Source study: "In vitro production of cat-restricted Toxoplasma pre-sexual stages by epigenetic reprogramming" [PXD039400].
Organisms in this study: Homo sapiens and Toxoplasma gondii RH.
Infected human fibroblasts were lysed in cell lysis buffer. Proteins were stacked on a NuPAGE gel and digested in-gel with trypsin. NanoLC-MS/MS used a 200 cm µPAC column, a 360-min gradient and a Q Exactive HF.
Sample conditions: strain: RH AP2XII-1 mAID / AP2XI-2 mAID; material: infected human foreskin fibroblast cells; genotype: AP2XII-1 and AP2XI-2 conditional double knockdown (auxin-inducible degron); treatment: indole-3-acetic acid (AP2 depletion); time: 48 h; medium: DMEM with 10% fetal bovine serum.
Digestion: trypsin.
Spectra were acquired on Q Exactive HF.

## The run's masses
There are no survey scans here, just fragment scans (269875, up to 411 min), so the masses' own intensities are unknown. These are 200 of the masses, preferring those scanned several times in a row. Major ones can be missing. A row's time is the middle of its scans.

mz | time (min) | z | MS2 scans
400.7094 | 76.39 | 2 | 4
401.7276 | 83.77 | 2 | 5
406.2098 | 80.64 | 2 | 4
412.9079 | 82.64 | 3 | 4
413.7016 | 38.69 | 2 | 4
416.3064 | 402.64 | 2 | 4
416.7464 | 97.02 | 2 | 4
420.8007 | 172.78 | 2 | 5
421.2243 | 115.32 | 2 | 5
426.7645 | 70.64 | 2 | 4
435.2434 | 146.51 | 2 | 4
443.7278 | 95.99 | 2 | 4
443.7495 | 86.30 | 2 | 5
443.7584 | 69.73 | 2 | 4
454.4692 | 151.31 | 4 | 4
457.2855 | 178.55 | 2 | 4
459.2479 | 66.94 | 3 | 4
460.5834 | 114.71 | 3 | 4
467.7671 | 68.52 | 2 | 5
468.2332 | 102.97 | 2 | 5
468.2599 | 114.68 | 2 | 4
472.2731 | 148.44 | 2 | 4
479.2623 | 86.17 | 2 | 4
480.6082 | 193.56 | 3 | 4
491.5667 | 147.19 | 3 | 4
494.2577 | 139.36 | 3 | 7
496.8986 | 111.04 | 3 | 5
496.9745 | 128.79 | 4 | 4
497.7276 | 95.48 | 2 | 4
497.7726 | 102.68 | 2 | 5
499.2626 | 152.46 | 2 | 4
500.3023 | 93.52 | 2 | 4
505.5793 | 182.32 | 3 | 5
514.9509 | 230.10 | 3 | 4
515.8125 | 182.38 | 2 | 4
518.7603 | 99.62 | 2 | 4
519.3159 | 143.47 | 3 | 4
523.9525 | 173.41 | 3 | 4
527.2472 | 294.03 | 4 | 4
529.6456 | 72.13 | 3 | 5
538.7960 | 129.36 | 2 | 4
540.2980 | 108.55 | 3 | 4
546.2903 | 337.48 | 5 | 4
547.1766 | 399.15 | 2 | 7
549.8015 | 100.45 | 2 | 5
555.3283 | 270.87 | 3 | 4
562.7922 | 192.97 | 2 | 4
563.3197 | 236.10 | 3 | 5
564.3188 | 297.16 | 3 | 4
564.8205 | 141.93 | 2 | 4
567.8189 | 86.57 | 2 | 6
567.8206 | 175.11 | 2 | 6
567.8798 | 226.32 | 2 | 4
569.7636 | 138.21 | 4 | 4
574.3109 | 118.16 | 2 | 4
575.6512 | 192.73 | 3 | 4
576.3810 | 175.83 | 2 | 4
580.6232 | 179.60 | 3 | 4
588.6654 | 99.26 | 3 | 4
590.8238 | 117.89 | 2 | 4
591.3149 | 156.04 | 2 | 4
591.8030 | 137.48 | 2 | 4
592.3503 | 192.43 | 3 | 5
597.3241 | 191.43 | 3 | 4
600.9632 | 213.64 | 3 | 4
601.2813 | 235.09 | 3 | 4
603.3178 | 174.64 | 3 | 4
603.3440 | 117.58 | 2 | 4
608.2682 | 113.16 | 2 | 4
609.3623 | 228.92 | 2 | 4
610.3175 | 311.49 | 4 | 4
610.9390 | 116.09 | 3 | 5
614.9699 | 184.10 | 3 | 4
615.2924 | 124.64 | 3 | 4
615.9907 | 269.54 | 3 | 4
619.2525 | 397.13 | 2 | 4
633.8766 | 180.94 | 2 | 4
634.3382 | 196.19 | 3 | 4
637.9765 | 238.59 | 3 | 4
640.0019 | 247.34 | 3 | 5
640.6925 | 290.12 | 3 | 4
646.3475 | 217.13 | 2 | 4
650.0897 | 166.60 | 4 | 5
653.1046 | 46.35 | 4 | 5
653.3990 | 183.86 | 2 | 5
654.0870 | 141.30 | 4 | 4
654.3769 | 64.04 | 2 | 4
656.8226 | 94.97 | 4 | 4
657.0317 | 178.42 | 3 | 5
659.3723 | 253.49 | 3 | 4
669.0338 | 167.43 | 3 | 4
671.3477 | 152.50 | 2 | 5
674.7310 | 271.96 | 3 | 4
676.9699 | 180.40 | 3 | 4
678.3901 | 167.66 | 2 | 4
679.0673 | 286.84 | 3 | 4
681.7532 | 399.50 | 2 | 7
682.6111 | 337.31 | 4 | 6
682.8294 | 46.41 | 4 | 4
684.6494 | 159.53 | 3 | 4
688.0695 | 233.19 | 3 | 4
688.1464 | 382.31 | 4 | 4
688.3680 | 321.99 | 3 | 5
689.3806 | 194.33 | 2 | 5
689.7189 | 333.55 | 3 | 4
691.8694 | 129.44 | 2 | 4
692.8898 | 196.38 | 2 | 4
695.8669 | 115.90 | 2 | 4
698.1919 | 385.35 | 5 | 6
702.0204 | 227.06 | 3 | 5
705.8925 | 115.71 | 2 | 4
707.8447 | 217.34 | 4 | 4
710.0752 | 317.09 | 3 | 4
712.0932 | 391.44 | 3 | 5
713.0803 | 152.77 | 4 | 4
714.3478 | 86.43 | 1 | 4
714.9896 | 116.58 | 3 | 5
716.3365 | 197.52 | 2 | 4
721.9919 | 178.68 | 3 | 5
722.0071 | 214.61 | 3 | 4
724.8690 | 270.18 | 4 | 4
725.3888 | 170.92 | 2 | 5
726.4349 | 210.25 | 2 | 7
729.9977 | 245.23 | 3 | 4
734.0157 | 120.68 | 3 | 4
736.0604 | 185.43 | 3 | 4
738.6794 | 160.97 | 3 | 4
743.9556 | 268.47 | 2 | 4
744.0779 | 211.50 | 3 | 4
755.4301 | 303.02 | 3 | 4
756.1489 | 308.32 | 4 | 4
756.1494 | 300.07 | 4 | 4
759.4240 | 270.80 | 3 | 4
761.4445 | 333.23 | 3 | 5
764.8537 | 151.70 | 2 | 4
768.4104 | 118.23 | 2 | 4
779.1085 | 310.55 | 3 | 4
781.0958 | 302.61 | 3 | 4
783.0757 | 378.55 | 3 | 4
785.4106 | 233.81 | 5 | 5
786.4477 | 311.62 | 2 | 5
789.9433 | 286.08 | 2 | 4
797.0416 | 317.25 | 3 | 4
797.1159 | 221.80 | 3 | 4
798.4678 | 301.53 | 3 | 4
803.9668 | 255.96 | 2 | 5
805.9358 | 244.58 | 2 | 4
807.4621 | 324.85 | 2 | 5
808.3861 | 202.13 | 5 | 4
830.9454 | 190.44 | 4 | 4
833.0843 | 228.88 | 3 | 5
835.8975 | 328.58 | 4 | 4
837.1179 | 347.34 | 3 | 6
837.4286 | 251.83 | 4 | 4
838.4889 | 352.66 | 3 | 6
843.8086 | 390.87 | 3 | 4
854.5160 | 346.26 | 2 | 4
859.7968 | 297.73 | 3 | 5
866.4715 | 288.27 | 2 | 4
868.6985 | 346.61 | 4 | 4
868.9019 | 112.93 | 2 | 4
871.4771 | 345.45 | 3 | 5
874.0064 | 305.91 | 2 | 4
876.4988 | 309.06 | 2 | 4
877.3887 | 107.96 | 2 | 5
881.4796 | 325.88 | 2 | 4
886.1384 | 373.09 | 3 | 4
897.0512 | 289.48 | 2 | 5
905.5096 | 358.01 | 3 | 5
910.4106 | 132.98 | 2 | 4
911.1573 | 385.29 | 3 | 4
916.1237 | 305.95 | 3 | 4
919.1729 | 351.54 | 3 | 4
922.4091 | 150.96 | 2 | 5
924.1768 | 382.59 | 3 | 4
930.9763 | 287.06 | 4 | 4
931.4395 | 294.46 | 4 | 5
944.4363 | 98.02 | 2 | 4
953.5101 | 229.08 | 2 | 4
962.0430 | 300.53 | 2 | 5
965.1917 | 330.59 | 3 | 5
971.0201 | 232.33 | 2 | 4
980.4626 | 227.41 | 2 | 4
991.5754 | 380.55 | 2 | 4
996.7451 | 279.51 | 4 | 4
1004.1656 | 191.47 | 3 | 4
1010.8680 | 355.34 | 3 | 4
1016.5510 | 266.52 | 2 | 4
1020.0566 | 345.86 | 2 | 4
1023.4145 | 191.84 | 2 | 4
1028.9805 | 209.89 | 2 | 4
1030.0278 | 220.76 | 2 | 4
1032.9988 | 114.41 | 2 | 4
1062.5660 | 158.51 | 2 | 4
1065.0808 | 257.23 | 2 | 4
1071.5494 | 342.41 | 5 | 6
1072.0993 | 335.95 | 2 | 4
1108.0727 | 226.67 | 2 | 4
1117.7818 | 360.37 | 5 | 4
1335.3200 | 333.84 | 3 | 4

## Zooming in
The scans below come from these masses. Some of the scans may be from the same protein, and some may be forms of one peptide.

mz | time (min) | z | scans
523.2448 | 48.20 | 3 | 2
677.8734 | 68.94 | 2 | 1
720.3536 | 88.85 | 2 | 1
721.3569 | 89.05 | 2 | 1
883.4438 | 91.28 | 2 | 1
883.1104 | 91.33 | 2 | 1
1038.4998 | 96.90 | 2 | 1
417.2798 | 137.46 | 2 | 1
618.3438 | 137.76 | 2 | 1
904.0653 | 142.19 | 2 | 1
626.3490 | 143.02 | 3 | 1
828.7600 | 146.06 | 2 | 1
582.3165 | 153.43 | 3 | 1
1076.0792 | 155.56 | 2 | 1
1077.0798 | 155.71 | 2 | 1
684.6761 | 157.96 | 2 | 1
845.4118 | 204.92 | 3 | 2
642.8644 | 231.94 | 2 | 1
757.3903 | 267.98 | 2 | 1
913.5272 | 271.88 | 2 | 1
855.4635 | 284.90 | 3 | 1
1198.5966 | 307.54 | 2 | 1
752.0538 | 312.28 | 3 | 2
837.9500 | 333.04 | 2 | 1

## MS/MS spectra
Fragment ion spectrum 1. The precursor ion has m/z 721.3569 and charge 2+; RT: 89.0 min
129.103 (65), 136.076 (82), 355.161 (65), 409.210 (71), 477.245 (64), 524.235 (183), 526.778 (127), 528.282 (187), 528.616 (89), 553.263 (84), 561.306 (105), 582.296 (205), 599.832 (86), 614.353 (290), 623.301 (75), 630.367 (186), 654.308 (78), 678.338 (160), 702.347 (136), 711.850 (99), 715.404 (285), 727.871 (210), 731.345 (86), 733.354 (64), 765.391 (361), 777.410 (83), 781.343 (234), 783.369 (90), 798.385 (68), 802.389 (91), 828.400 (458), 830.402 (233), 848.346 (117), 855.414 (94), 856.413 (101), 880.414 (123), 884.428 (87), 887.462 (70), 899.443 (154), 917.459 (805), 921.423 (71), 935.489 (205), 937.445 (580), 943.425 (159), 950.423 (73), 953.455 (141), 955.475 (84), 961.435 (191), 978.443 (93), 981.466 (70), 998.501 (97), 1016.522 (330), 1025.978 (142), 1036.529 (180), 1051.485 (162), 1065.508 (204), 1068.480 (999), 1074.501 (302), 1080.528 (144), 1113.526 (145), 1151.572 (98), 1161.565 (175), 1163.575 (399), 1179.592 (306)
Shortlist:
1) SNSNTGIGFLADSR isolated at M+3 - low, 60%
From: RNA helicase (UPF2 interacting domain) protein (TGVEG_291820, V4ZFL5, Toxoplasma gondii), if the peptide is right
What each peak is: 561.306 (y5+); 731.345 (b8+); 765.391 (y7+); 935.489 (y9+); 1036.529 (y10+)

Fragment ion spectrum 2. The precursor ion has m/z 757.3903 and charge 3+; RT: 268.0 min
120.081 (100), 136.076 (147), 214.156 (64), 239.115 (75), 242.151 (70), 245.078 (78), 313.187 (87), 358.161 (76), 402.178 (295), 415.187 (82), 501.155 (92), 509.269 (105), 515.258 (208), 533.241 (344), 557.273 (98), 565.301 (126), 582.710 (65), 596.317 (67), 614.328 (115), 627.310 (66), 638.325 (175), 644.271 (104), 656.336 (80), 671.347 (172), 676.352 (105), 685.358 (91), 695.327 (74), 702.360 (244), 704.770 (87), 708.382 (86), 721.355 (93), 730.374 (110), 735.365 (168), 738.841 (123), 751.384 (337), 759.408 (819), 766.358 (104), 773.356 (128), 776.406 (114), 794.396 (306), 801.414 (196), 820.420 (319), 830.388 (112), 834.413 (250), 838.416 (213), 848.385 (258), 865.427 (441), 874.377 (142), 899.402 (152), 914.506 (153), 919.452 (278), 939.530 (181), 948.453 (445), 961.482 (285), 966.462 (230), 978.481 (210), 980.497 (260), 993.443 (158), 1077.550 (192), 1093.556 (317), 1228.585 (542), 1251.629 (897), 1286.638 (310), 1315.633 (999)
Shortlist:
1) QLAVDEISVSSYLYHTLM[Oxidation]GK - high, 90%
From: RNA helicase (UPF2 interacting domain) protein (TGVEG_291820, V4ZFL5, Toxoplasma gondii)
What each peak is: 136.076 (imm. Y); 214.156 (a2+); 242.151 (b2+); 313.187 (b3+); 358.161 (int DEI); 402.178 (int YHT); 509.269 (b5-H2O+); 515.258 (int LYHT); 565.301 (y5+); 638.325 (b6-H2O+); 656.336 (b6+); 702.360 (y6+); 751.384 (y13++); 838.416 (b8-H2O+); 848.385 (y7-NH3+); 865.427 (y7+); 914.506 (y8-CH4SO+); 961.482 (y8-NH3+); 1228.585 (y10+); 1315.633 (y11+)

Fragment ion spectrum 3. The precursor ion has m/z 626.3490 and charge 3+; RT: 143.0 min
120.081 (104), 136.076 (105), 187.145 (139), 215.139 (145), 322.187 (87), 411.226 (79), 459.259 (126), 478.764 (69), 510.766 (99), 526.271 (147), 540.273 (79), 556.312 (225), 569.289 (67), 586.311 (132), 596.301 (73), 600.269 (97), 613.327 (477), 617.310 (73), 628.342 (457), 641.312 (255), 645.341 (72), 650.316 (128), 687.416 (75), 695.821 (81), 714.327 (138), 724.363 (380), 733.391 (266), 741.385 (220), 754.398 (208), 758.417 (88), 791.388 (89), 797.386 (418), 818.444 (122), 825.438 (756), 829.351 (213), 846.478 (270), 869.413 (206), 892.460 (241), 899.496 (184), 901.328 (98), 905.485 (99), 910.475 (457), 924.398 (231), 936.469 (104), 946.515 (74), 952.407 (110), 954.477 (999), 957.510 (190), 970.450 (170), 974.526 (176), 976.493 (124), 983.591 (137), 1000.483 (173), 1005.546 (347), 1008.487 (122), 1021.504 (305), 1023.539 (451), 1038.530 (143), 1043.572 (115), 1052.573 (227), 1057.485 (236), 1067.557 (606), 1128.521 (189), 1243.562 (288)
Shortlist:
1) YALQHPLSLIQGPPGTGK - high, 90%
From: RNA helicase (UPF2 interacting domain) protein (TGVEG_291820, V4ZFL5, Toxoplasma gondii)
What each peak is: 136.076 (imm. Y); 459.259 (y5+); 556.312 (y6+); 596.301 (y7-NH3+); 613.327 (y7+); 724.363 (y8-NH3+); 741.385 (y8+); 758.417 (b14++); 892.460 (b8-H2O+); 910.475 (b8+); 1005.546 (b9-H2O+)

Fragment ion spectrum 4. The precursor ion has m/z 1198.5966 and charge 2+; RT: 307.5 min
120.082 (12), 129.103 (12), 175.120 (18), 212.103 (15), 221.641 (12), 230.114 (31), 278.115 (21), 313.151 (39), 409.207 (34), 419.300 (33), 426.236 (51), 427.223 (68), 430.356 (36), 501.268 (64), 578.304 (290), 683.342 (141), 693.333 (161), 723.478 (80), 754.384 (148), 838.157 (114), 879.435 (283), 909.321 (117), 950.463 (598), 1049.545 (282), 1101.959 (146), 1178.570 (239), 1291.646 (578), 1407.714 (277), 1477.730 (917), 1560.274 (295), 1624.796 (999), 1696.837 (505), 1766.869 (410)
Shortlist:
1) QTTLGQAAFADLEVASVDAFQGR isolated at M+1 - moderate, 75%
2) QTTLGQ[Deamidated]AAFADLEVASVDAFQGR - very low, 20%
From: RNA helicase (UPF2 interacting domain) protein (TGVEG_291820, V4ZFL5, Toxoplasma gondii)
What each peak is for the leading candidate: 120.082 (imm. F); 175.120 (y1+); 212.103 (b2-H2O+); 230.114 (b2+); 313.151 (b3-H2O+); 426.236 (b4-H2O+); 427.223 (b4-NH3+); 501.268 (b5+); 578.304 (y5+); 683.342 (b7-NH3+); 693.333 (y6+); 754.384 (b8-NH3+); 879.435 (y8+); 950.463 (y9+); 1049.545 (y10+); 1178.570 (y11+); 1291.646 (y12+); 1477.730 (y14+); 1624.796 (y15+); 1766.869 (y17+)

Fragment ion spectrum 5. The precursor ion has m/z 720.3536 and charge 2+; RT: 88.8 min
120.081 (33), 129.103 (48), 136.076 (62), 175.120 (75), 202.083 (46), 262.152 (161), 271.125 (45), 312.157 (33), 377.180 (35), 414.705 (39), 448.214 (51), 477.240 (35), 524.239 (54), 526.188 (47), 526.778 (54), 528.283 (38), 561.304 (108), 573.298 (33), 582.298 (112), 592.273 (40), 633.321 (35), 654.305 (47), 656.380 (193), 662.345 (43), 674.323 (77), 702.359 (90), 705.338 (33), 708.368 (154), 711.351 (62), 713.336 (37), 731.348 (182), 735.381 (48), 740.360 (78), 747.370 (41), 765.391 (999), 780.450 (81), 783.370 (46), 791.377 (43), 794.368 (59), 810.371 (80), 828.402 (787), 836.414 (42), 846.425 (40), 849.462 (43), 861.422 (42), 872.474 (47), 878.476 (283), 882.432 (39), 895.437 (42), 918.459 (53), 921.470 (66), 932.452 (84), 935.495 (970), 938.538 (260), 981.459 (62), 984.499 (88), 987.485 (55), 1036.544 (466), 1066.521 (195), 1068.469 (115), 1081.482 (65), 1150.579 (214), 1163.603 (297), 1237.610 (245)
Shortlist:
1) SNSNTGIGFLADSR isolated at M+1 - very high, 99%
From: RNA helicase (UPF2 interacting domain) protein (TGVEG_291820, V4ZFL5, Toxoplasma gondii)
What each peak is: 120.081 (imm. F); 175.120 (y1+); 202.083 (b2+); 262.152 (y2+); 377.180 (y3+); 448.214 (y4+); 561.304 (y5+); 708.368 (y6+); 765.391 (y7+); 878.476 (y8+); 918.459 (y9-NH3+); 935.495 (y9+); 1036.544 (y10+); 1150.579 (y11+); 1237.610 (y12+)

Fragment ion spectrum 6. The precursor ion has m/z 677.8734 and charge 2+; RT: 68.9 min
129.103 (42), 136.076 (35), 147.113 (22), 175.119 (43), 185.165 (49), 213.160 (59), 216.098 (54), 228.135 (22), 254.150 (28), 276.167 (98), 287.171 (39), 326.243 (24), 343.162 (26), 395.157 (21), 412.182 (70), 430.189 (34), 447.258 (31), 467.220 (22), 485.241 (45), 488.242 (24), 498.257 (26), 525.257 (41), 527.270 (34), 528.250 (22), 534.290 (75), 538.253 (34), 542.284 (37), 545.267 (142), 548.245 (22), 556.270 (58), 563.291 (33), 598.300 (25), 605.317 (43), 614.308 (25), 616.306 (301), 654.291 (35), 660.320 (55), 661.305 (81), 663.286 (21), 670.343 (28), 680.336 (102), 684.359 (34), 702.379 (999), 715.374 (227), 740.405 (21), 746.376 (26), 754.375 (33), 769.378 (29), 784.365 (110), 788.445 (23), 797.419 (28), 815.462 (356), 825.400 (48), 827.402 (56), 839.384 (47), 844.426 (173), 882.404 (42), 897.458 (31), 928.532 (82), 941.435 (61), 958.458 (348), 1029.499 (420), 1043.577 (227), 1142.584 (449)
Shortlist:
1) LVLANEVAGPDTR - very high, 99%
From: Uncharacterized protein (TGVEG_262935, V4ZHW2, Toxoplasma gondii)
What each peak is: 175.119 (y1+); 185.165 (a2+); 213.160 (b2+); 228.135 (int VAG); 276.167 (y2+); 326.243 (b3+); 343.162 (int NEV); 488.242 (y4+); 545.267 (y5+); 598.300 (y6-H2O+); 616.306 (y6+); 715.374 (y7+); 844.426 (y8+); 941.435 (y9-NH3+); 958.458 (y9+); 1029.499 (y10+); 1142.584 (y11+)

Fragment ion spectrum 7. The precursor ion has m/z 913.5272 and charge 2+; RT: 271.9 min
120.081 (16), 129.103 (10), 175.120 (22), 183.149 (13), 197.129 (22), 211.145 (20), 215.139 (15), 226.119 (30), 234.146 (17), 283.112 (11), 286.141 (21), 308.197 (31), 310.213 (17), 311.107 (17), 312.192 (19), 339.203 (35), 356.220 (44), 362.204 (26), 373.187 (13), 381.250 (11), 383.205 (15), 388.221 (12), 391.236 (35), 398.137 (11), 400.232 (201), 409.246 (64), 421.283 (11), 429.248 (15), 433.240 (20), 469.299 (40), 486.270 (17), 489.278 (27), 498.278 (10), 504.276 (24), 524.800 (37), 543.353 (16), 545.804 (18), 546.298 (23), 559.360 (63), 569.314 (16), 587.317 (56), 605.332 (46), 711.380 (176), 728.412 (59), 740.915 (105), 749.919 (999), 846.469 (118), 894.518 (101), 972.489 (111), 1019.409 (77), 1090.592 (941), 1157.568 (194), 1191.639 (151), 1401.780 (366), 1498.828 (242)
Shortlist:
1) ITLPPLTPFGALTAAGASK - very high, 99%
From: RNA helicase (UPF2 interacting domain) protein (TGVEG_291820, V4ZFL5, Toxoplasma gondii)
What each peak is: 120.081 (imm. F); 129.103 (y1-H2O+); 183.149 (int LP-CO); 197.129 (b2-H2O+); 211.145 (int LP); 215.139 (b2+); 234.146 (y2+); 308.197 (int LPP); 310.213 (b3-H2O+); 312.192 (int TLP); 362.204 (y4+); 373.187 (int PFGA); 409.246 (int TLPP); 421.283 (int LPPL); 433.240 (y5+); 486.270 (y6-H2O+); 504.276 (y6+); 545.804 (y12++); 587.317 (y7-H2O+); 605.332 (y7+); 740.915 (y16-H2O++); 749.919 (y16++); 846.469 (y10+); 1090.592 (y12+); 1191.639 (y13+); 1401.780 (y15+); 1498.828 (y16+)
Further peaks fit a co-eluting peptide: M[Oxidation]YSYVTEELPQLINANFPVDPQR, 3+, precursor 914.12. Ions: 175.120 (y1+); 311.107 (b2+); 398.137 (b3+); 400.232 (y3+); 711.380 (y6+); 972.489 (y8+); 1019.409 (b8+); 1157.568 (y10+)

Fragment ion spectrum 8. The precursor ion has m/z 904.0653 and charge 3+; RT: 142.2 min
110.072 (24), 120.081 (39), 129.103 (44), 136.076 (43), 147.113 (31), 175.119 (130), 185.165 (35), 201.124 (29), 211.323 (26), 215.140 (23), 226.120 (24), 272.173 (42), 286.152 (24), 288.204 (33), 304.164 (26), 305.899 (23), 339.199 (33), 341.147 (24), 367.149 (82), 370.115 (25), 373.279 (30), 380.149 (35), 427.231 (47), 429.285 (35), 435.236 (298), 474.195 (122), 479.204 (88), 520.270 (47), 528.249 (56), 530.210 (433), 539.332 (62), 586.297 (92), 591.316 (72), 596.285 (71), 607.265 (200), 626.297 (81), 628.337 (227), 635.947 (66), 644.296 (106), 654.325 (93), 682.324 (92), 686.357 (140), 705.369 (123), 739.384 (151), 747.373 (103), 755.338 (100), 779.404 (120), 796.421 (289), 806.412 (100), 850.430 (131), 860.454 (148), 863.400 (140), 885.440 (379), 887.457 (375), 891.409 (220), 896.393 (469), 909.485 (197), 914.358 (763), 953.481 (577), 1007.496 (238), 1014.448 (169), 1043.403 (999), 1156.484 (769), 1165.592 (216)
Shortlist:
1) EVM[Oxidation]LHPEGPLGDC[Carbamidomethyl]TLEC[Carbamidomethyl]FQC[Carbamidomethyl]GSR isolated at M+2 - high, 90%
From: RNA helicase (UPF2 interacting domain) protein (TGVEG_291820, V4ZFL5, Toxoplasma gondii)
What each peak is: 110.072 (imm. H); 120.081 (imm. F); 175.119 (y1+); 201.124 (a2+); 479.204 (y4+); 607.265 (y5+); 626.297 (b5+); 891.409 (b8-H2O+); 914.358 (y7+); 1043.403 (y8+); 1156.484 (y9+)

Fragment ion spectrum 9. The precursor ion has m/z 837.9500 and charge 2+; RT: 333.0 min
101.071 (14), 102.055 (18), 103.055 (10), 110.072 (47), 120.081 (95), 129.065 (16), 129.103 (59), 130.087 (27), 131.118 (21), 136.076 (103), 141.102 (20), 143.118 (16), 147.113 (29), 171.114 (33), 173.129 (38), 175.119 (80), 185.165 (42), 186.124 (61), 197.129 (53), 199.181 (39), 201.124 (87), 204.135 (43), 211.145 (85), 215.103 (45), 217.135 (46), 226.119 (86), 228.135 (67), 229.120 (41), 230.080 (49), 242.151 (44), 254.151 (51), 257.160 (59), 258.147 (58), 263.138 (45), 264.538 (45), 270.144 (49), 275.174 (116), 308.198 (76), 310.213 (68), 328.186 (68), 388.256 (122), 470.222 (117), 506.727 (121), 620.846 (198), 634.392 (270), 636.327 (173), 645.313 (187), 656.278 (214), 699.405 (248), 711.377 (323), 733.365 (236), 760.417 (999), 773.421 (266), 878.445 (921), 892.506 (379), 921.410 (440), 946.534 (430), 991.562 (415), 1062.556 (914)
Shortlist: no reliable match

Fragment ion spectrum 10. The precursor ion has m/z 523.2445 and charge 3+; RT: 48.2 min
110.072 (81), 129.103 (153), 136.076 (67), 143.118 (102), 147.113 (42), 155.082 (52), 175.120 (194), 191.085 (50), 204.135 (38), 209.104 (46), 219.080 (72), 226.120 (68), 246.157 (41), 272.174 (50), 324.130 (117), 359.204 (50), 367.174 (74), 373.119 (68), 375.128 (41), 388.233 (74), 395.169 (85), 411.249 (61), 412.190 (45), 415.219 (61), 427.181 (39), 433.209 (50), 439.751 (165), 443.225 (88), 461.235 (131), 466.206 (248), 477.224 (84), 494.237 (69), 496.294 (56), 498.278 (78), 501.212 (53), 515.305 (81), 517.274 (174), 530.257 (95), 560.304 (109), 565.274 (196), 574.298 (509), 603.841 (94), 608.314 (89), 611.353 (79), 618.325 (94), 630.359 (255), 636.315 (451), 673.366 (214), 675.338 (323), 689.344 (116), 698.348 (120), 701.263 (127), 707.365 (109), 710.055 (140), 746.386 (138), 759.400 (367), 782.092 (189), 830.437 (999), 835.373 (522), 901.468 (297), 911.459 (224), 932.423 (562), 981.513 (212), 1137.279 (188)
Shortlist:
1) GIADHAAPC[Carbamidomethyl]DVEQGK - very high, 99%
From: Uncharacterized protein (TGVEG_262935, V4ZHW2, Toxoplasma gondii)
What each peak is: 110.072 (imm. H); 129.103 (y1-H2O+); 143.118 (a2+); 147.113 (y1+); 204.135 (y2+); 324.130 (int ADH); 373.119 (int PC[Carbamidomethyl]D); 395.169 (int ADHA); 443.225 (y4-H2O+); 461.235 (y4+); 494.237 (b5+); 560.304 (y5+); 565.274 (b6+); 608.314 (a7+); 636.315 (b7+); 675.338 (y6+); 835.373 (y7+); 932.423 (y8+)

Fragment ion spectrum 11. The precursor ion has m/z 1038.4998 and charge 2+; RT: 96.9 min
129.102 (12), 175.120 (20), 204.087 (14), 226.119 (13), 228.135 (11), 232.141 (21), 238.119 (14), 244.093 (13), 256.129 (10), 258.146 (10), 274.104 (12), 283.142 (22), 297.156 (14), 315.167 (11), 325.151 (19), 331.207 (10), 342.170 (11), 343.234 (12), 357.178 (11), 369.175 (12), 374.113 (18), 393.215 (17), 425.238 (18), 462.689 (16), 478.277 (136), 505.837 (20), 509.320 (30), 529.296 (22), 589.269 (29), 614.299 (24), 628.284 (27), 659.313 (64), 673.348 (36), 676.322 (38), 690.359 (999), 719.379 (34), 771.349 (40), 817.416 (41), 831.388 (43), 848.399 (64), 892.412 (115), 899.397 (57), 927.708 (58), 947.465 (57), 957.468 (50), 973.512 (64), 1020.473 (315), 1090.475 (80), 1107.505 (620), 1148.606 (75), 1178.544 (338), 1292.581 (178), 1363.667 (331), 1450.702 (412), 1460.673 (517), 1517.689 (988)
Shortlist:
1) GLGESLGPANASGASDPDFVGR isolated at M+2 - very high, 99%
From: RNA helicase (UPF2 interacting domain) protein (TGVEG_291820, V4ZFL5, Toxoplasma gondii)
What each peak is: 175.120 (y1+); 226.119 (int GPA); 228.135 (b3+); 232.141 (y2+); 258.146 (int SLG); 274.104 (int GES); 283.142 (int PAN); 331.207 (y3+); 357.178 (b4+); 478.277 (y4+); 690.359 (y6+); 892.412 (y8+); 1020.473 (y10+); 1090.475 (y11-NH3+); 1107.505 (y11+); 1178.544 (y12+); 1292.581 (y13+); 1460.673 (y15+); 1517.689 (y16+)

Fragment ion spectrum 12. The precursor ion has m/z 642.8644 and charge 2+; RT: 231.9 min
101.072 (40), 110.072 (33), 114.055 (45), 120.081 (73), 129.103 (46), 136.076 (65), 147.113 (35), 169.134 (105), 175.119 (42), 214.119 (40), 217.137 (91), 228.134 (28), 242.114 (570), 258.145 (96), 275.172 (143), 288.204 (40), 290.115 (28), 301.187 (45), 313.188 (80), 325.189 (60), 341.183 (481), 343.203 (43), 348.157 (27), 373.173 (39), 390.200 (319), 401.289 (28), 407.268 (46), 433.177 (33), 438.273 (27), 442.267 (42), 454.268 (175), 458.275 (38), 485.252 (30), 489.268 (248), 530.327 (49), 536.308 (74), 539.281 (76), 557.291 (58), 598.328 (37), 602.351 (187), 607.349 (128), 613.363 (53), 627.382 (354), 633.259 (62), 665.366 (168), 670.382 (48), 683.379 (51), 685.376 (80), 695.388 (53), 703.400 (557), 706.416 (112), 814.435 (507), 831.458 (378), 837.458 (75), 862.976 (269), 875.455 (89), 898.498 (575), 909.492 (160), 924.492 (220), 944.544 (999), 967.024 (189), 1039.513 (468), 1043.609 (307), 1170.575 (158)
Shortlist:
1) [Acetyl]-AQVLQTLVDQK - very high, 99%
From: U6 snRNA-associated Sm-like protein LSm8 (LSM8, A0A125YFN4, Toxoplasma gondii)
What each peak is: 101.072 (imm. Q); 114.055 (b1+); 129.103 (y1-H2O+); 147.113 (y1+); 214.119 (a2+); 228.134 (int QV); 242.114 (b2+); 258.145 (y2-NH3+); 275.172 (y2+); 313.188 (a3+); 341.183 (b3+); 343.203 (y6-H2O++); 373.173 (y3-NH3+); 390.200 (y3+); 442.267 (int VLQT); 454.268 (b4+); 489.268 (y4+); 602.351 (y5+); 665.366 (b6-H2O+); 683.379 (b6+); 703.400 (y6+); 814.435 (y7-NH3+); 831.458 (y7+); 944.544 (y8+); 1043.609 (y9+)

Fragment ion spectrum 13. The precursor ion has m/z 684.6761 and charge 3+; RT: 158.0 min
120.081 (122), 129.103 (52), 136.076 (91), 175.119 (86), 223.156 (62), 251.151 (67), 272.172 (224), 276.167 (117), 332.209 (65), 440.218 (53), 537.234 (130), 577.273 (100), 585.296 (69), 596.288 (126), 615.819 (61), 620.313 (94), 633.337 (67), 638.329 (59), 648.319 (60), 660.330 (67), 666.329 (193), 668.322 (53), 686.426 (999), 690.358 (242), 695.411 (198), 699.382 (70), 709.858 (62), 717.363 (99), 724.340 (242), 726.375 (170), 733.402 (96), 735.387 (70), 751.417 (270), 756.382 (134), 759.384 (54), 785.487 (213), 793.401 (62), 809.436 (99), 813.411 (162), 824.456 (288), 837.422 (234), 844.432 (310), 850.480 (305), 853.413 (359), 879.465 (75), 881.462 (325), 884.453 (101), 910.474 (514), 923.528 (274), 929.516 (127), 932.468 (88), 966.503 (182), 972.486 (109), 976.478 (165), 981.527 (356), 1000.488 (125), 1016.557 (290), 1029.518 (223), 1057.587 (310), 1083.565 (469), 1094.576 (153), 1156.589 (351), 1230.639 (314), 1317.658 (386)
Shortlist:
1) EGASSSLTSFC[Carbamidomethyl]VENLALHK isolated at M+2 - high, 90%
From: RNA helicase (UPF2 interacting domain) protein (TGVEG_291820, V4ZFL5, Toxoplasma gondii)
What each peak is: 120.081 (imm. F); 129.103 (y1-H2O+); 615.819 (y10++); 695.411 (y6+); 709.858 (y12++); 824.456 (y7+); 844.432 (y15-H2O++); 923.528 (y8+); 932.468 (y17++); 1083.565 (y9+); 1230.639 (y10+); 1317.658 (y11+)

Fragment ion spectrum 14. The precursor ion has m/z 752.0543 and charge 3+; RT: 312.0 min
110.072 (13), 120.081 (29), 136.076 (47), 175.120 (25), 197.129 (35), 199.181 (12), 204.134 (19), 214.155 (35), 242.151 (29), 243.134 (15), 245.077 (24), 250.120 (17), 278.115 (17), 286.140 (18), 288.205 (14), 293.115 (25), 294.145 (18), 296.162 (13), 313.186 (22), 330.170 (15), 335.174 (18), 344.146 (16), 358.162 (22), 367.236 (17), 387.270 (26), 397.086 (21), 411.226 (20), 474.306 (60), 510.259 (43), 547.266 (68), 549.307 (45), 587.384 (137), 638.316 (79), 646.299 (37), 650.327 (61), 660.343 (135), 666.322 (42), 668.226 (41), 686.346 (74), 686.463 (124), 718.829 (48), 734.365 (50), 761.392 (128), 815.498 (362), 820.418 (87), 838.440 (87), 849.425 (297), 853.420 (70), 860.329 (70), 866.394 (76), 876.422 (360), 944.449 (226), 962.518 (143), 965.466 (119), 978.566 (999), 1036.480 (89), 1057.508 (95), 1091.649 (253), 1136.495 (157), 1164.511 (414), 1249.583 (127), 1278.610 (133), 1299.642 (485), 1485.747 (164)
Compared with scan 2, this peptide measures about 16.01 Da lighter. The peaks in common include that scan's b2+ and b3+. Moved by the same mass: that scan's y5+ to 549.307, y7+ to 849.425, y11+ to 1299.642.
Shortlist:
1) QLAVDEISVSSYLYHTLMGK - high, 90%
From: RNA helicase (UPF2 interacting domain) protein (TGVEG_291820, V4ZFL5, Toxoplasma gondii)
What each peak is: 110.072 (imm. H); 136.076 (imm. Y); 204.134 (y2+); 214.155 (a2+); 242.151 (b2+); 286.140 (int AVD); 296.162 (b3-NH3+); 313.186 (b3+); 335.174 (y3+); 344.146 (int VDE); 358.162 (int DEI); 510.259 (b5-NH3+); 549.307 (y5+); 638.316 (b6-H2O+); 650.327 (y11++); 734.365 (y13-H2O++); 838.440 (b8-H2O+); 849.425 (y7+); 853.420 (b15++); 962.518 (y8+); 1299.642 (y11+); 1485.747 (y13+)

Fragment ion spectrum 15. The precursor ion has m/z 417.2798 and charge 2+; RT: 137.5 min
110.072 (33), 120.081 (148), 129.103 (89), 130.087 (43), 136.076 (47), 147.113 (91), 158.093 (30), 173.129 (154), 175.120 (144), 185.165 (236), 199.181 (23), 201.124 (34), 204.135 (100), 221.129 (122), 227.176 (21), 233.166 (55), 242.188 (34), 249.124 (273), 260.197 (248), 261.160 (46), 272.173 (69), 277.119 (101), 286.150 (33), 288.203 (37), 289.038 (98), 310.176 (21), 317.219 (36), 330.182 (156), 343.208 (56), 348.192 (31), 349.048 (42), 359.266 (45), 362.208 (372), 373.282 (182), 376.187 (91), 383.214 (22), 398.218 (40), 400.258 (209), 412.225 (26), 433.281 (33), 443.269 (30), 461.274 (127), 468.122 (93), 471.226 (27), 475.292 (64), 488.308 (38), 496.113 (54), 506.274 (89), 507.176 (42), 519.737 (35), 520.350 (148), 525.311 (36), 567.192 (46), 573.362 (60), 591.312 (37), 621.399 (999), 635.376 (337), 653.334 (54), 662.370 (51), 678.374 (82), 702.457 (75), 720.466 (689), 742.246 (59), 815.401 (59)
Shortlist:
1) IVTFLLK - very high, 99%
From: RNA helicase (UPF2 interacting domain) protein (TGVEG_291820, V4ZFL5, Toxoplasma gondii)
What each peak is: 120.081 (imm. F); 129.103 (y1-H2O+); 130.087 (y1-NH3+); 147.113 (y1+); 173.129 (int VT-CO); 185.165 (a2+); 199.181 (int LL-CO); 201.124 (int VT); 221.129 (int TF-CO); 227.176 (int LL); 233.166 (int FL-CO); 242.188 (y2-H2O+); 249.124 (int TF); 260.197 (y2+); 261.160 (int FL); 330.182 (int VTF-H2O); 348.192 (int VTF); 362.208 (int TFL); 373.282 (y3+); 433.281 (a4+); 443.269 (b4-H2O+); 461.274 (b4+); 475.292 (int TFLL); 520.350 (y4+); 621.399 (y5+); 702.457 (y6-H2O+); 720.466 (y6+)

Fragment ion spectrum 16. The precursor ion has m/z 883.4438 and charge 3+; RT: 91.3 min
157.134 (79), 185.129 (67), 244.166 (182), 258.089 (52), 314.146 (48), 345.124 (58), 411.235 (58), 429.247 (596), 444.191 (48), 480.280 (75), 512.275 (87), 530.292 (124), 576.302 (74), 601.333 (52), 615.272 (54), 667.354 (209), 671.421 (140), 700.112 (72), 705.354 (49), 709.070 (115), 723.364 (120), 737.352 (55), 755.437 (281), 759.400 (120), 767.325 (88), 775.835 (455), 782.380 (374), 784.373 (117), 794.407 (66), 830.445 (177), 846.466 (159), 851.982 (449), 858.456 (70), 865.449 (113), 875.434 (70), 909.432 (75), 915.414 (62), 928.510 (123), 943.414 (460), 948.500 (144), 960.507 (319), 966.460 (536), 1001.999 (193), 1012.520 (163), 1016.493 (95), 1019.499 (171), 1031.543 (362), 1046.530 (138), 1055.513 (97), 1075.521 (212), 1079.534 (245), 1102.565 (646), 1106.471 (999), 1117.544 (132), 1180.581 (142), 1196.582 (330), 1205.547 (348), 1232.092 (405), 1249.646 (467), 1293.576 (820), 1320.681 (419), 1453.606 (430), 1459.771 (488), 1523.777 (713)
Shortlist:
1) AIAGGGAFASRPFPTETADAGTATPGAGK isolated at M+1 - high, 90%
From: RNA helicase (UPF2 interacting domain) protein (TGVEG_291820, V4ZFL5, Toxoplasma gondii)
What each peak is: 157.134 (a2+); 185.129 (b2+); 429.247 (y5+); 512.275 (y6-H2O+); 530.292 (y6+); 601.333 (y7+); 759.400 (y9+); 830.445 (y10+); 909.432 (b19++); 966.460 (y20++); 1001.999 (y21++); 1016.493 (y12+); 1075.521 (y22++); 1117.544 (y13+); 1196.582 (y26++); 1232.092 (y27++)

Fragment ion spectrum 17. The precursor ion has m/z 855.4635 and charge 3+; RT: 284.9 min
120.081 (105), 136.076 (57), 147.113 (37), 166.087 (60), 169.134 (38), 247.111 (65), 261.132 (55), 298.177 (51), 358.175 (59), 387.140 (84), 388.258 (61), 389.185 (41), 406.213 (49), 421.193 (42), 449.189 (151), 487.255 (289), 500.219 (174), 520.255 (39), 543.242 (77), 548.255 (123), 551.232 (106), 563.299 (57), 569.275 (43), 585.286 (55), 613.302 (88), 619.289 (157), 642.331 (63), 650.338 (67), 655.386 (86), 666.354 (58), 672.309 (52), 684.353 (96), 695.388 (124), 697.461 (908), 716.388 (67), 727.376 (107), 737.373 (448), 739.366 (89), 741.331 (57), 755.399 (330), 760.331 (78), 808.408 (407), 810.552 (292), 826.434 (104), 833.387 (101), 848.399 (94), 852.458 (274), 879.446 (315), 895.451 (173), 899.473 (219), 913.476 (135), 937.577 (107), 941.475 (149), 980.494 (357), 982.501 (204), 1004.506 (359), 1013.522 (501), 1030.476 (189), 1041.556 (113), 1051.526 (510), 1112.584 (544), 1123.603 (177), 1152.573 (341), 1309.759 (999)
Shortlist:
1) QVVIDEAAQATEPEC[Carbamidomethyl]LIPIVLGAK - high, 90%
From: RNA helicase (UPF2 interacting domain) protein (TGVEG_291820, V4ZFL5, Toxoplasma gondii)
What each peak is: 147.113 (y1+); 388.258 (y4+); 500.219 (int PEC[Carbamidomethyl]L); 613.302 (int PEC[Carbamidomethyl]LI); 655.386 (y12++); 666.354 (b6-H2O+); 684.353 (b6+); 697.461 (y7+); 737.373 (b7-H2O+); 755.399 (b7+); 810.552 (y8+); 826.434 (b8+); 1309.759 (y12+)

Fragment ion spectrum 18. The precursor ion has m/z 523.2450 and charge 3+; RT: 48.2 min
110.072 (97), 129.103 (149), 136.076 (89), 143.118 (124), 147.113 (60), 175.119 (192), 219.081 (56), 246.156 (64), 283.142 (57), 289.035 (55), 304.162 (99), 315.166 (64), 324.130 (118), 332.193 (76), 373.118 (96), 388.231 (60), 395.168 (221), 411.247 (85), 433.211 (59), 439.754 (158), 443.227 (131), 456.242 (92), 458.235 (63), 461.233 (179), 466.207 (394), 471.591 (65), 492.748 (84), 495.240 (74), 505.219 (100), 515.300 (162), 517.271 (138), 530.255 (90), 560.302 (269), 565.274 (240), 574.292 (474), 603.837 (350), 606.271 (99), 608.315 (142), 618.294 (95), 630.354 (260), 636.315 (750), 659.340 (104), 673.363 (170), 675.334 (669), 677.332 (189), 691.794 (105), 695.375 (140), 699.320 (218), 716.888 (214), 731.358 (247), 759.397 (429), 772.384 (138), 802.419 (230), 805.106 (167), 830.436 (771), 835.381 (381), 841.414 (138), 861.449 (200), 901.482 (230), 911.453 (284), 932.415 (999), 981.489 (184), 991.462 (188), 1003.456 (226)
The same precursor as scan 10 and at about the same time. Recurring here: that scan's b6+, b7+, y1+, y4+, y5+, y6+ and y8+.
Shortlist:
1) GIADHAAPC[Carbamidomethyl]DVEQGK - very high, 99%
From: Uncharacterized protein (TGVEG_262935, V4ZHW2, Toxoplasma gondii)
What each peak is: 110.072 (imm. H); 129.103 (y1-H2O+); 143.118 (a2+); 147.113 (y1+); 283.142 (b6++); 315.166 (y3-NH3+); 324.130 (int ADH); 332.193 (y3+); 373.118 (int PC[Carbamidomethyl]D); 395.168 (int ADHA); 443.227 (y4-H2O+); 461.233 (y4+); 560.302 (y5+); 565.274 (b6+); 606.271 (y11++); 608.315 (a7+); 618.294 (b7-H2O+); 636.315 (b7+); 675.334 (y6+); 699.320 (y13++); 932.415 (y8+); 1003.456 (y9+)

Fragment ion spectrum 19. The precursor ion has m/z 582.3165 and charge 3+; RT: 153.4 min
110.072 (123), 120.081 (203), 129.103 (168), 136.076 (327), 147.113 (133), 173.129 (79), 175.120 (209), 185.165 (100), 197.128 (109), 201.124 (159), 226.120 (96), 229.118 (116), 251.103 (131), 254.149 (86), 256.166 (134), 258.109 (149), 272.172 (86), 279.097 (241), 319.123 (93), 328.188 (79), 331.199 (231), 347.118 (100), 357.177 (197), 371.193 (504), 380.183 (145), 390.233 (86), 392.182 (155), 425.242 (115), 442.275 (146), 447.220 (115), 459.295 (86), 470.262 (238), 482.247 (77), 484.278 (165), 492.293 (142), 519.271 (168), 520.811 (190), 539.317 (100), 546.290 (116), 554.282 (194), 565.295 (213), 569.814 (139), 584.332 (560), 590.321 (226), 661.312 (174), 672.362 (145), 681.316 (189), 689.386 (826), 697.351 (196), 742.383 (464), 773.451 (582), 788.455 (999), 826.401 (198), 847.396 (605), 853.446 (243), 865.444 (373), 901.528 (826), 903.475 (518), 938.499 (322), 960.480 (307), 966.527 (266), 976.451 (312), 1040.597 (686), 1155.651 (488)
Shortlist:
1) YDLVVDGPLSNLKPSK - high, 90%
From: RNA helicase (UPF2 interacting domain) protein (TGVEG_291820, V4ZFL5, Toxoplasma gondii)
What each peak is: 129.103 (y1-H2O+); 136.076 (imm. Y); 147.113 (y1+); 251.103 (a2+); 279.097 (b2+); 328.188 (int DLV); 331.199 (y3+); 371.193 (int VVDG); 392.182 (b3+); 459.295 (y4+); 492.293 (y9++); 520.811 (y10++); 569.814 (y11-NH3++); 590.321 (b5+); 773.451 (y7+); 1040.597 (y10+); 1155.651 (y11+)

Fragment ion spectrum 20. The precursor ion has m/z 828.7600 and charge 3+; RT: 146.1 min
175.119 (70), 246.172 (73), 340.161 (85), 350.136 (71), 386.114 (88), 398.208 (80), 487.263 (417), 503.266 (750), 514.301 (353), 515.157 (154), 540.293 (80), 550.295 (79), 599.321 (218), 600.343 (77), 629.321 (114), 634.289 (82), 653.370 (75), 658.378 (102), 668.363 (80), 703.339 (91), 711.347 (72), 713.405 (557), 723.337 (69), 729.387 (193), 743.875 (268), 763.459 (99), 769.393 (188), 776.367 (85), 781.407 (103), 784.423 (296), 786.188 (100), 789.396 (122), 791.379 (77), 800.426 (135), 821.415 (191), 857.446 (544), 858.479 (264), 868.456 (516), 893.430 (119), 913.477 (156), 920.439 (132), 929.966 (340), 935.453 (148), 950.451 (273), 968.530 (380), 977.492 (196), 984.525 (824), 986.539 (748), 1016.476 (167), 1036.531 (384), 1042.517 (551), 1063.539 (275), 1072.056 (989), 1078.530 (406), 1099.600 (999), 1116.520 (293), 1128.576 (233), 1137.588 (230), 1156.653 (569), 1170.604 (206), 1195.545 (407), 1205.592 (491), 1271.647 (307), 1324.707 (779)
Shortlist:
1) NPQATLEELSQTKEEAPLPC[Carbamidomethyl]VK isolated at M+2 - high, 90%
From: RNA helicase (UPF2 interacting domain) protein (TGVEG_291820, V4ZFL5, Toxoplasma gondii)
What each peak is: 340.161 (b3+); 503.266 (y4+); 599.321 (y5-NH3+); 713.405 (y6+); 743.875 (y13++); 800.426 (y14++); 913.477 (y8+); 977.492 (y17-NH3++); 1036.531 (y18++); 1042.517 (y9+); 1063.539 (y19-NH3++); 1072.056 (y19++); 1170.604 (y10+); 1271.647 (y11+)

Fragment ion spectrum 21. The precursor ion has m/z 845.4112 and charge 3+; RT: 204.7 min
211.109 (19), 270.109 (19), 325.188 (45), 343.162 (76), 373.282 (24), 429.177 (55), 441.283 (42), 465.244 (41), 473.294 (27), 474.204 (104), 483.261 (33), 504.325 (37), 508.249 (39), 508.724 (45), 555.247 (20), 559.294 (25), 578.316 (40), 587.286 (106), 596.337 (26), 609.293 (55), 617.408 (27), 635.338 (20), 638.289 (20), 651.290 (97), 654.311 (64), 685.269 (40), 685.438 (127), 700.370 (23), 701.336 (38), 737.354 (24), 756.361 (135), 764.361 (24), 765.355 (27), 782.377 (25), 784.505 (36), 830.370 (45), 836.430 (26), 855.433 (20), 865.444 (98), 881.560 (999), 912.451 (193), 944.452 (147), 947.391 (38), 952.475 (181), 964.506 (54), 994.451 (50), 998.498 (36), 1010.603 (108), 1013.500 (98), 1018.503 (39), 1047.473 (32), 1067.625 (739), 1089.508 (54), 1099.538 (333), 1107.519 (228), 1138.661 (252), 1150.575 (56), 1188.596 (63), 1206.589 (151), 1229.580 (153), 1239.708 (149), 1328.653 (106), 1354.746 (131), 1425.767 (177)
Shortlist:
1) IKW[Oxidation]GDAGAEYVVESTGVFTTMEK - very low, 35%
From: Glyceraldehyde-3-phosphate dehydrogenase (GAPDH, P04406, Homo sapiens), if the peptide is right
What each peak is: 508.249 (y4+); 609.293 (y5+); 756.361 (y6+); 855.433 (y7+); 912.451 (y8+); 944.452 (b9+); 1013.500 (y9+); 1089.508 (b10-H2O+); 1107.519 (b10+); 1188.596 (b11-H2O+); 1206.589 (b11+); 1229.580 (y11+); 1328.653 (y12+)

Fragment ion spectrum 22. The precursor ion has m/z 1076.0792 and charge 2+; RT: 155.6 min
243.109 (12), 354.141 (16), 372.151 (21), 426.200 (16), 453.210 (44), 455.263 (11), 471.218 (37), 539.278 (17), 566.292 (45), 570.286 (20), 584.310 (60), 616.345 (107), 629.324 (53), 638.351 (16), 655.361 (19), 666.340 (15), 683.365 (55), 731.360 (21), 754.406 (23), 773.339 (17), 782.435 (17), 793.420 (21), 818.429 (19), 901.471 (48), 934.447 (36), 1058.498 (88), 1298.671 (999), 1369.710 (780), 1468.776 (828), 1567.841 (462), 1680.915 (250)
Shortlist:
1) EGGQVLVVAPSNVAVDQLAER - high, 90%
From: RNA helicase (UPF2 interacting domain) protein (TGVEG_291820, V4ZFL5, Toxoplasma gondii)
What each peak is: 243.109 (int GGQ); 354.141 (b4-H2O+); 372.151 (b4+); 453.210 (b5-H2O+); 471.218 (b5+); 566.292 (b6-H2O+); 584.310 (b6+); 616.345 (y5+); 666.340 (b7-NH3+); 683.365 (b7+); 731.360 (y6+); 782.435 (b8+); 901.471 (y8+); 1298.671 (y12+); 1369.710 (y13+); 1468.776 (y14+); 1567.841 (y15+); 1680.915 (y16+)

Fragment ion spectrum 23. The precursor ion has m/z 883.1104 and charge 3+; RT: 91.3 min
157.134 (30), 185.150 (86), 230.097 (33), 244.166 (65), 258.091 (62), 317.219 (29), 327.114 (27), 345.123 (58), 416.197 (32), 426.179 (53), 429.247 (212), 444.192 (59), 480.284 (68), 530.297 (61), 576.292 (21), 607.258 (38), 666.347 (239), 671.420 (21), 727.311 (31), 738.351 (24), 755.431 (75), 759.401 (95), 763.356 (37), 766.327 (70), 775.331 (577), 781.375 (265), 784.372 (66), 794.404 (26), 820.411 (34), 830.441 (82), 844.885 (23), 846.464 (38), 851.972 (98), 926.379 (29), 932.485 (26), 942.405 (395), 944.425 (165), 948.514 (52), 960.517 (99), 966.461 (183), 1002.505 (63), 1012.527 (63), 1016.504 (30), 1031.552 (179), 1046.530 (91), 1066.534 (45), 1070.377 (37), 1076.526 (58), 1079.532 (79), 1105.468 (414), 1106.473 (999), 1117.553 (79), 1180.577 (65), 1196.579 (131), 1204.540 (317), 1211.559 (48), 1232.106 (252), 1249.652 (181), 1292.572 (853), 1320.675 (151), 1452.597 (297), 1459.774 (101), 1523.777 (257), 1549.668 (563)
Shortlist:
1) AIAGGGAFASRPFPTETADAGTATPGAGK - high, 90%
From: RNA helicase (UPF2 interacting domain) protein (TGVEG_291820, V4ZFL5, Toxoplasma gondii)
What each peak is: 157.134 (a2+); 429.247 (y5+); 530.297 (y6+); 759.401 (y9+); 830.441 (y10+); 1016.504 (y12+); 1066.534 (y22-H2O++); 1117.553 (y13+); 1196.579 (y26++); 1232.106 (y27++)

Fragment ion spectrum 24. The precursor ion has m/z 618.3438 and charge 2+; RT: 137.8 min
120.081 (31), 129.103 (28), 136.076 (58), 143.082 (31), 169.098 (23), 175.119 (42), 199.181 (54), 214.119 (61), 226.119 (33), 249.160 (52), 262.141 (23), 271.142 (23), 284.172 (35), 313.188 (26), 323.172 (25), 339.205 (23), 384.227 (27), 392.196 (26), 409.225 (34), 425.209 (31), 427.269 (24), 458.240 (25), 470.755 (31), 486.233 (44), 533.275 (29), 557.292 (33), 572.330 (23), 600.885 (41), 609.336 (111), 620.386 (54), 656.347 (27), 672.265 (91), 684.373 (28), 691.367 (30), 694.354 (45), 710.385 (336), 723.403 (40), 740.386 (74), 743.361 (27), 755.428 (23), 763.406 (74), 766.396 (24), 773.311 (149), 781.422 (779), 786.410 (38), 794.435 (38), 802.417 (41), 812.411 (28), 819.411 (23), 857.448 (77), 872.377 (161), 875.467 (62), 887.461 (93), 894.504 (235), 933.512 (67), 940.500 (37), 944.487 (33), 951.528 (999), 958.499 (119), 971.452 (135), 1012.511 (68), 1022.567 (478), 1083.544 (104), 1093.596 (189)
Shortlist:
1) AAAAGLATSLFSR - very high, 99%
From: RNA helicase (UPF2 interacting domain) protein (TGVEG_291820, V4ZFL5, Toxoplasma gondii)
What each peak is: 120.081 (imm. F); 143.082 (b2+); 175.119 (y1+); 214.119 (b3+); 271.142 (int AAAG); 313.188 (int AAGL); 392.196 (y3-NH3+); 409.225 (y3+); 609.336 (y5+); 710.385 (y6+); 763.406 (y7-H2O+); 781.422 (y7+); 894.504 (y8+); 933.512 (y9-H2O+); 951.528 (y9+); 1022.567 (y10+); 1093.596 (y11+)

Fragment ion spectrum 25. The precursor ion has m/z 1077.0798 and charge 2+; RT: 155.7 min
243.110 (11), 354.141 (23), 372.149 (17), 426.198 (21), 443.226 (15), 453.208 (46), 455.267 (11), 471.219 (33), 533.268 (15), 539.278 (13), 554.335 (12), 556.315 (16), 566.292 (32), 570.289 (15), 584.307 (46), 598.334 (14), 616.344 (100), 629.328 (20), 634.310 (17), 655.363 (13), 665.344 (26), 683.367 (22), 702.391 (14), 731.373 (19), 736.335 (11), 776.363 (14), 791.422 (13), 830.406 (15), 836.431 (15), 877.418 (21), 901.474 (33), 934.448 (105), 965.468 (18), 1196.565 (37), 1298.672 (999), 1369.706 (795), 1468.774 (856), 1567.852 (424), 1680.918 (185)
Shortlist:
1) EGGQVLVVAPSNVAVDQLAER isolated at M+2 - high, 90%
From: RNA helicase (UPF2 interacting domain) protein (TGVEG_291820, V4ZFL5, Toxoplasma gondii)
What each peak is: 243.110 (int GGQ); 354.141 (b4-H2O+); 372.149 (b4+); 443.226 (a5+); 453.208 (b5-H2O+); 471.219 (b5+); 566.292 (b6-H2O+); 584.307 (b6+); 598.334 (y5-H2O+); 616.344 (y5+); 683.367 (b7+); 731.373 (y6+); 901.474 (y8+); 1298.672 (y12+); 1369.706 (y13+); 1468.774 (y14+); 1567.852 (y15+); 1680.918 (y16+)

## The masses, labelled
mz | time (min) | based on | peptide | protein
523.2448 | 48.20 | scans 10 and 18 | GIADHAAPC[Carbamidomethyl]DVEQGK | Uncharacterized protein (V4ZHW2)
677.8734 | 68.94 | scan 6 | LVLANEVAGPDTR | Uncharacterized protein (V4ZHW2)
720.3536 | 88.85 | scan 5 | SNSNTGIGFLADSR isolated at M+1 | RNA helicase (UPF2 interacting domain) protein (V4ZFL5)
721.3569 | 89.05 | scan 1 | SNSNTGIGFLADSR isolated at M+3 (uncertain) | RNA helicase (UPF2 interacting domain) protein (V4ZFL5), if the peptide is right
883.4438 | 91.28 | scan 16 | AIAGGGAFASRPFPTETADAGTATPGAGK isolated at M+1 | RNA helicase (UPF2 interacting domain) protein (V4ZFL5)
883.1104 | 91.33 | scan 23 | AIAGGGAFASRPFPTETADAGTATPGAGK | RNA helicase (UPF2 interacting domain) protein (V4ZFL5)
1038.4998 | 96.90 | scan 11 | GLGESLGPANASGASDPDFVGR isolated at M+2 | RNA helicase (UPF2 interacting domain) protein (V4ZFL5)
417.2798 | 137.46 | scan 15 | IVTFLLK | RNA helicase (UPF2 interacting domain) protein (V4ZFL5)
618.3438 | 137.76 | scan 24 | AAAAGLATSLFSR | RNA helicase (UPF2 interacting domain) protein (V4ZFL5)
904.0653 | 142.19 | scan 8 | EVM[Oxidation]LHPEGPLGDC[Carbamidomethyl]TLEC[Carbamidomethyl]FQC[Carbamidomethyl]GSR isolated at M+2 | RNA helicase (UPF2 interacting domain) protein (V4ZFL5)
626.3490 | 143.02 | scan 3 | YALQHPLSLIQGPPGTGK | RNA helicase (UPF2 interacting domain) protein (V4ZFL5)
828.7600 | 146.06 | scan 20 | NPQATLEELSQTKEEAPLPC[Carbamidomethyl]VK isolated at M+2 | RNA helicase (UPF2 interacting domain) protein (V4ZFL5)
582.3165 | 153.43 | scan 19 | YDLVVDGPLSNLKPSK | RNA helicase (UPF2 interacting domain) protein (V4ZFL5)
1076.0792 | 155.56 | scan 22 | EGGQVLVVAPSNVAVDQLAER | RNA helicase (UPF2 interacting domain) protein (V4ZFL5)
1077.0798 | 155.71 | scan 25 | EGGQVLVVAPSNVAVDQLAER isolated at M+2 | RNA helicase (UPF2 interacting domain) protein (V4ZFL5)
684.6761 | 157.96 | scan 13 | EGASSSLTSFC[Carbamidomethyl]VENLALHK isolated at M+2 | RNA helicase (UPF2 interacting domain) protein (V4ZFL5)
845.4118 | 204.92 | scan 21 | IKW[Oxidation]GDAGAEYVVESTGVFTTMEK (only a guess) | GAPDH, if the peptide is right
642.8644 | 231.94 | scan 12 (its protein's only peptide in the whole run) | [Acetyl]-AQVLQTLVDQK | LSM8 (rests on one peptide)
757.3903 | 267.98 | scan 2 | QLAVDEISVSSYLYHTLM[Oxidation]GK | RNA helicase (UPF2 interacting domain) protein (V4ZFL5)
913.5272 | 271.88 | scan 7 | ITLPPLTPFGALTAAGASK | RNA helicase (UPF2 interacting domain) protein (V4ZFL5)
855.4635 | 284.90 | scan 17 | QVVIDEAAQATEPEC[Carbamidomethyl]LIPIVLGAK | RNA helicase (UPF2 interacting domain) protein (V4ZFL5)
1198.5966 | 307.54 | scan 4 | QTTLGQAAFADLEVASVDAFQGR isolated at M+1 (uncertain) | RNA helicase (UPF2 interacting domain) protein (V4ZFL5)
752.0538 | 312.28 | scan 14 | QLAVDEISVSSYLYHTLMGK | RNA helicase (UPF2 interacting domain) protein (V4ZFL5)
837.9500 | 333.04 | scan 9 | not assigned | -

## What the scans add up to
- Scans 2, 3, 4, 5, 7, 8, 11, 13, 14, 15, 16, 17, 19, 20, 22, 23, 24 and 25: 15 peptides of RNA helicase (UPF2 interacting domain) protein (TGVEG_291820, V4ZFL5, Toxoplasma gondii). These scans cover residues 336-358, 442-463, 650-669, 702-719, 751-771, 788-806, 877-900, 920-932, 1026-1032, 1060-1082, 1094-1107, 1196-1211, 1214-1232, 1440-1468 and 1485-1506 of its 1539 residues. Scan 1 may belong here too.
- Scans 6, 10 and 18: 2 peptides of Uncharacterized protein (TGVEG_262935, V4ZHW2, Toxoplasma gondii). These scans cover residues 425-439 and 481-493 of its 681 residues.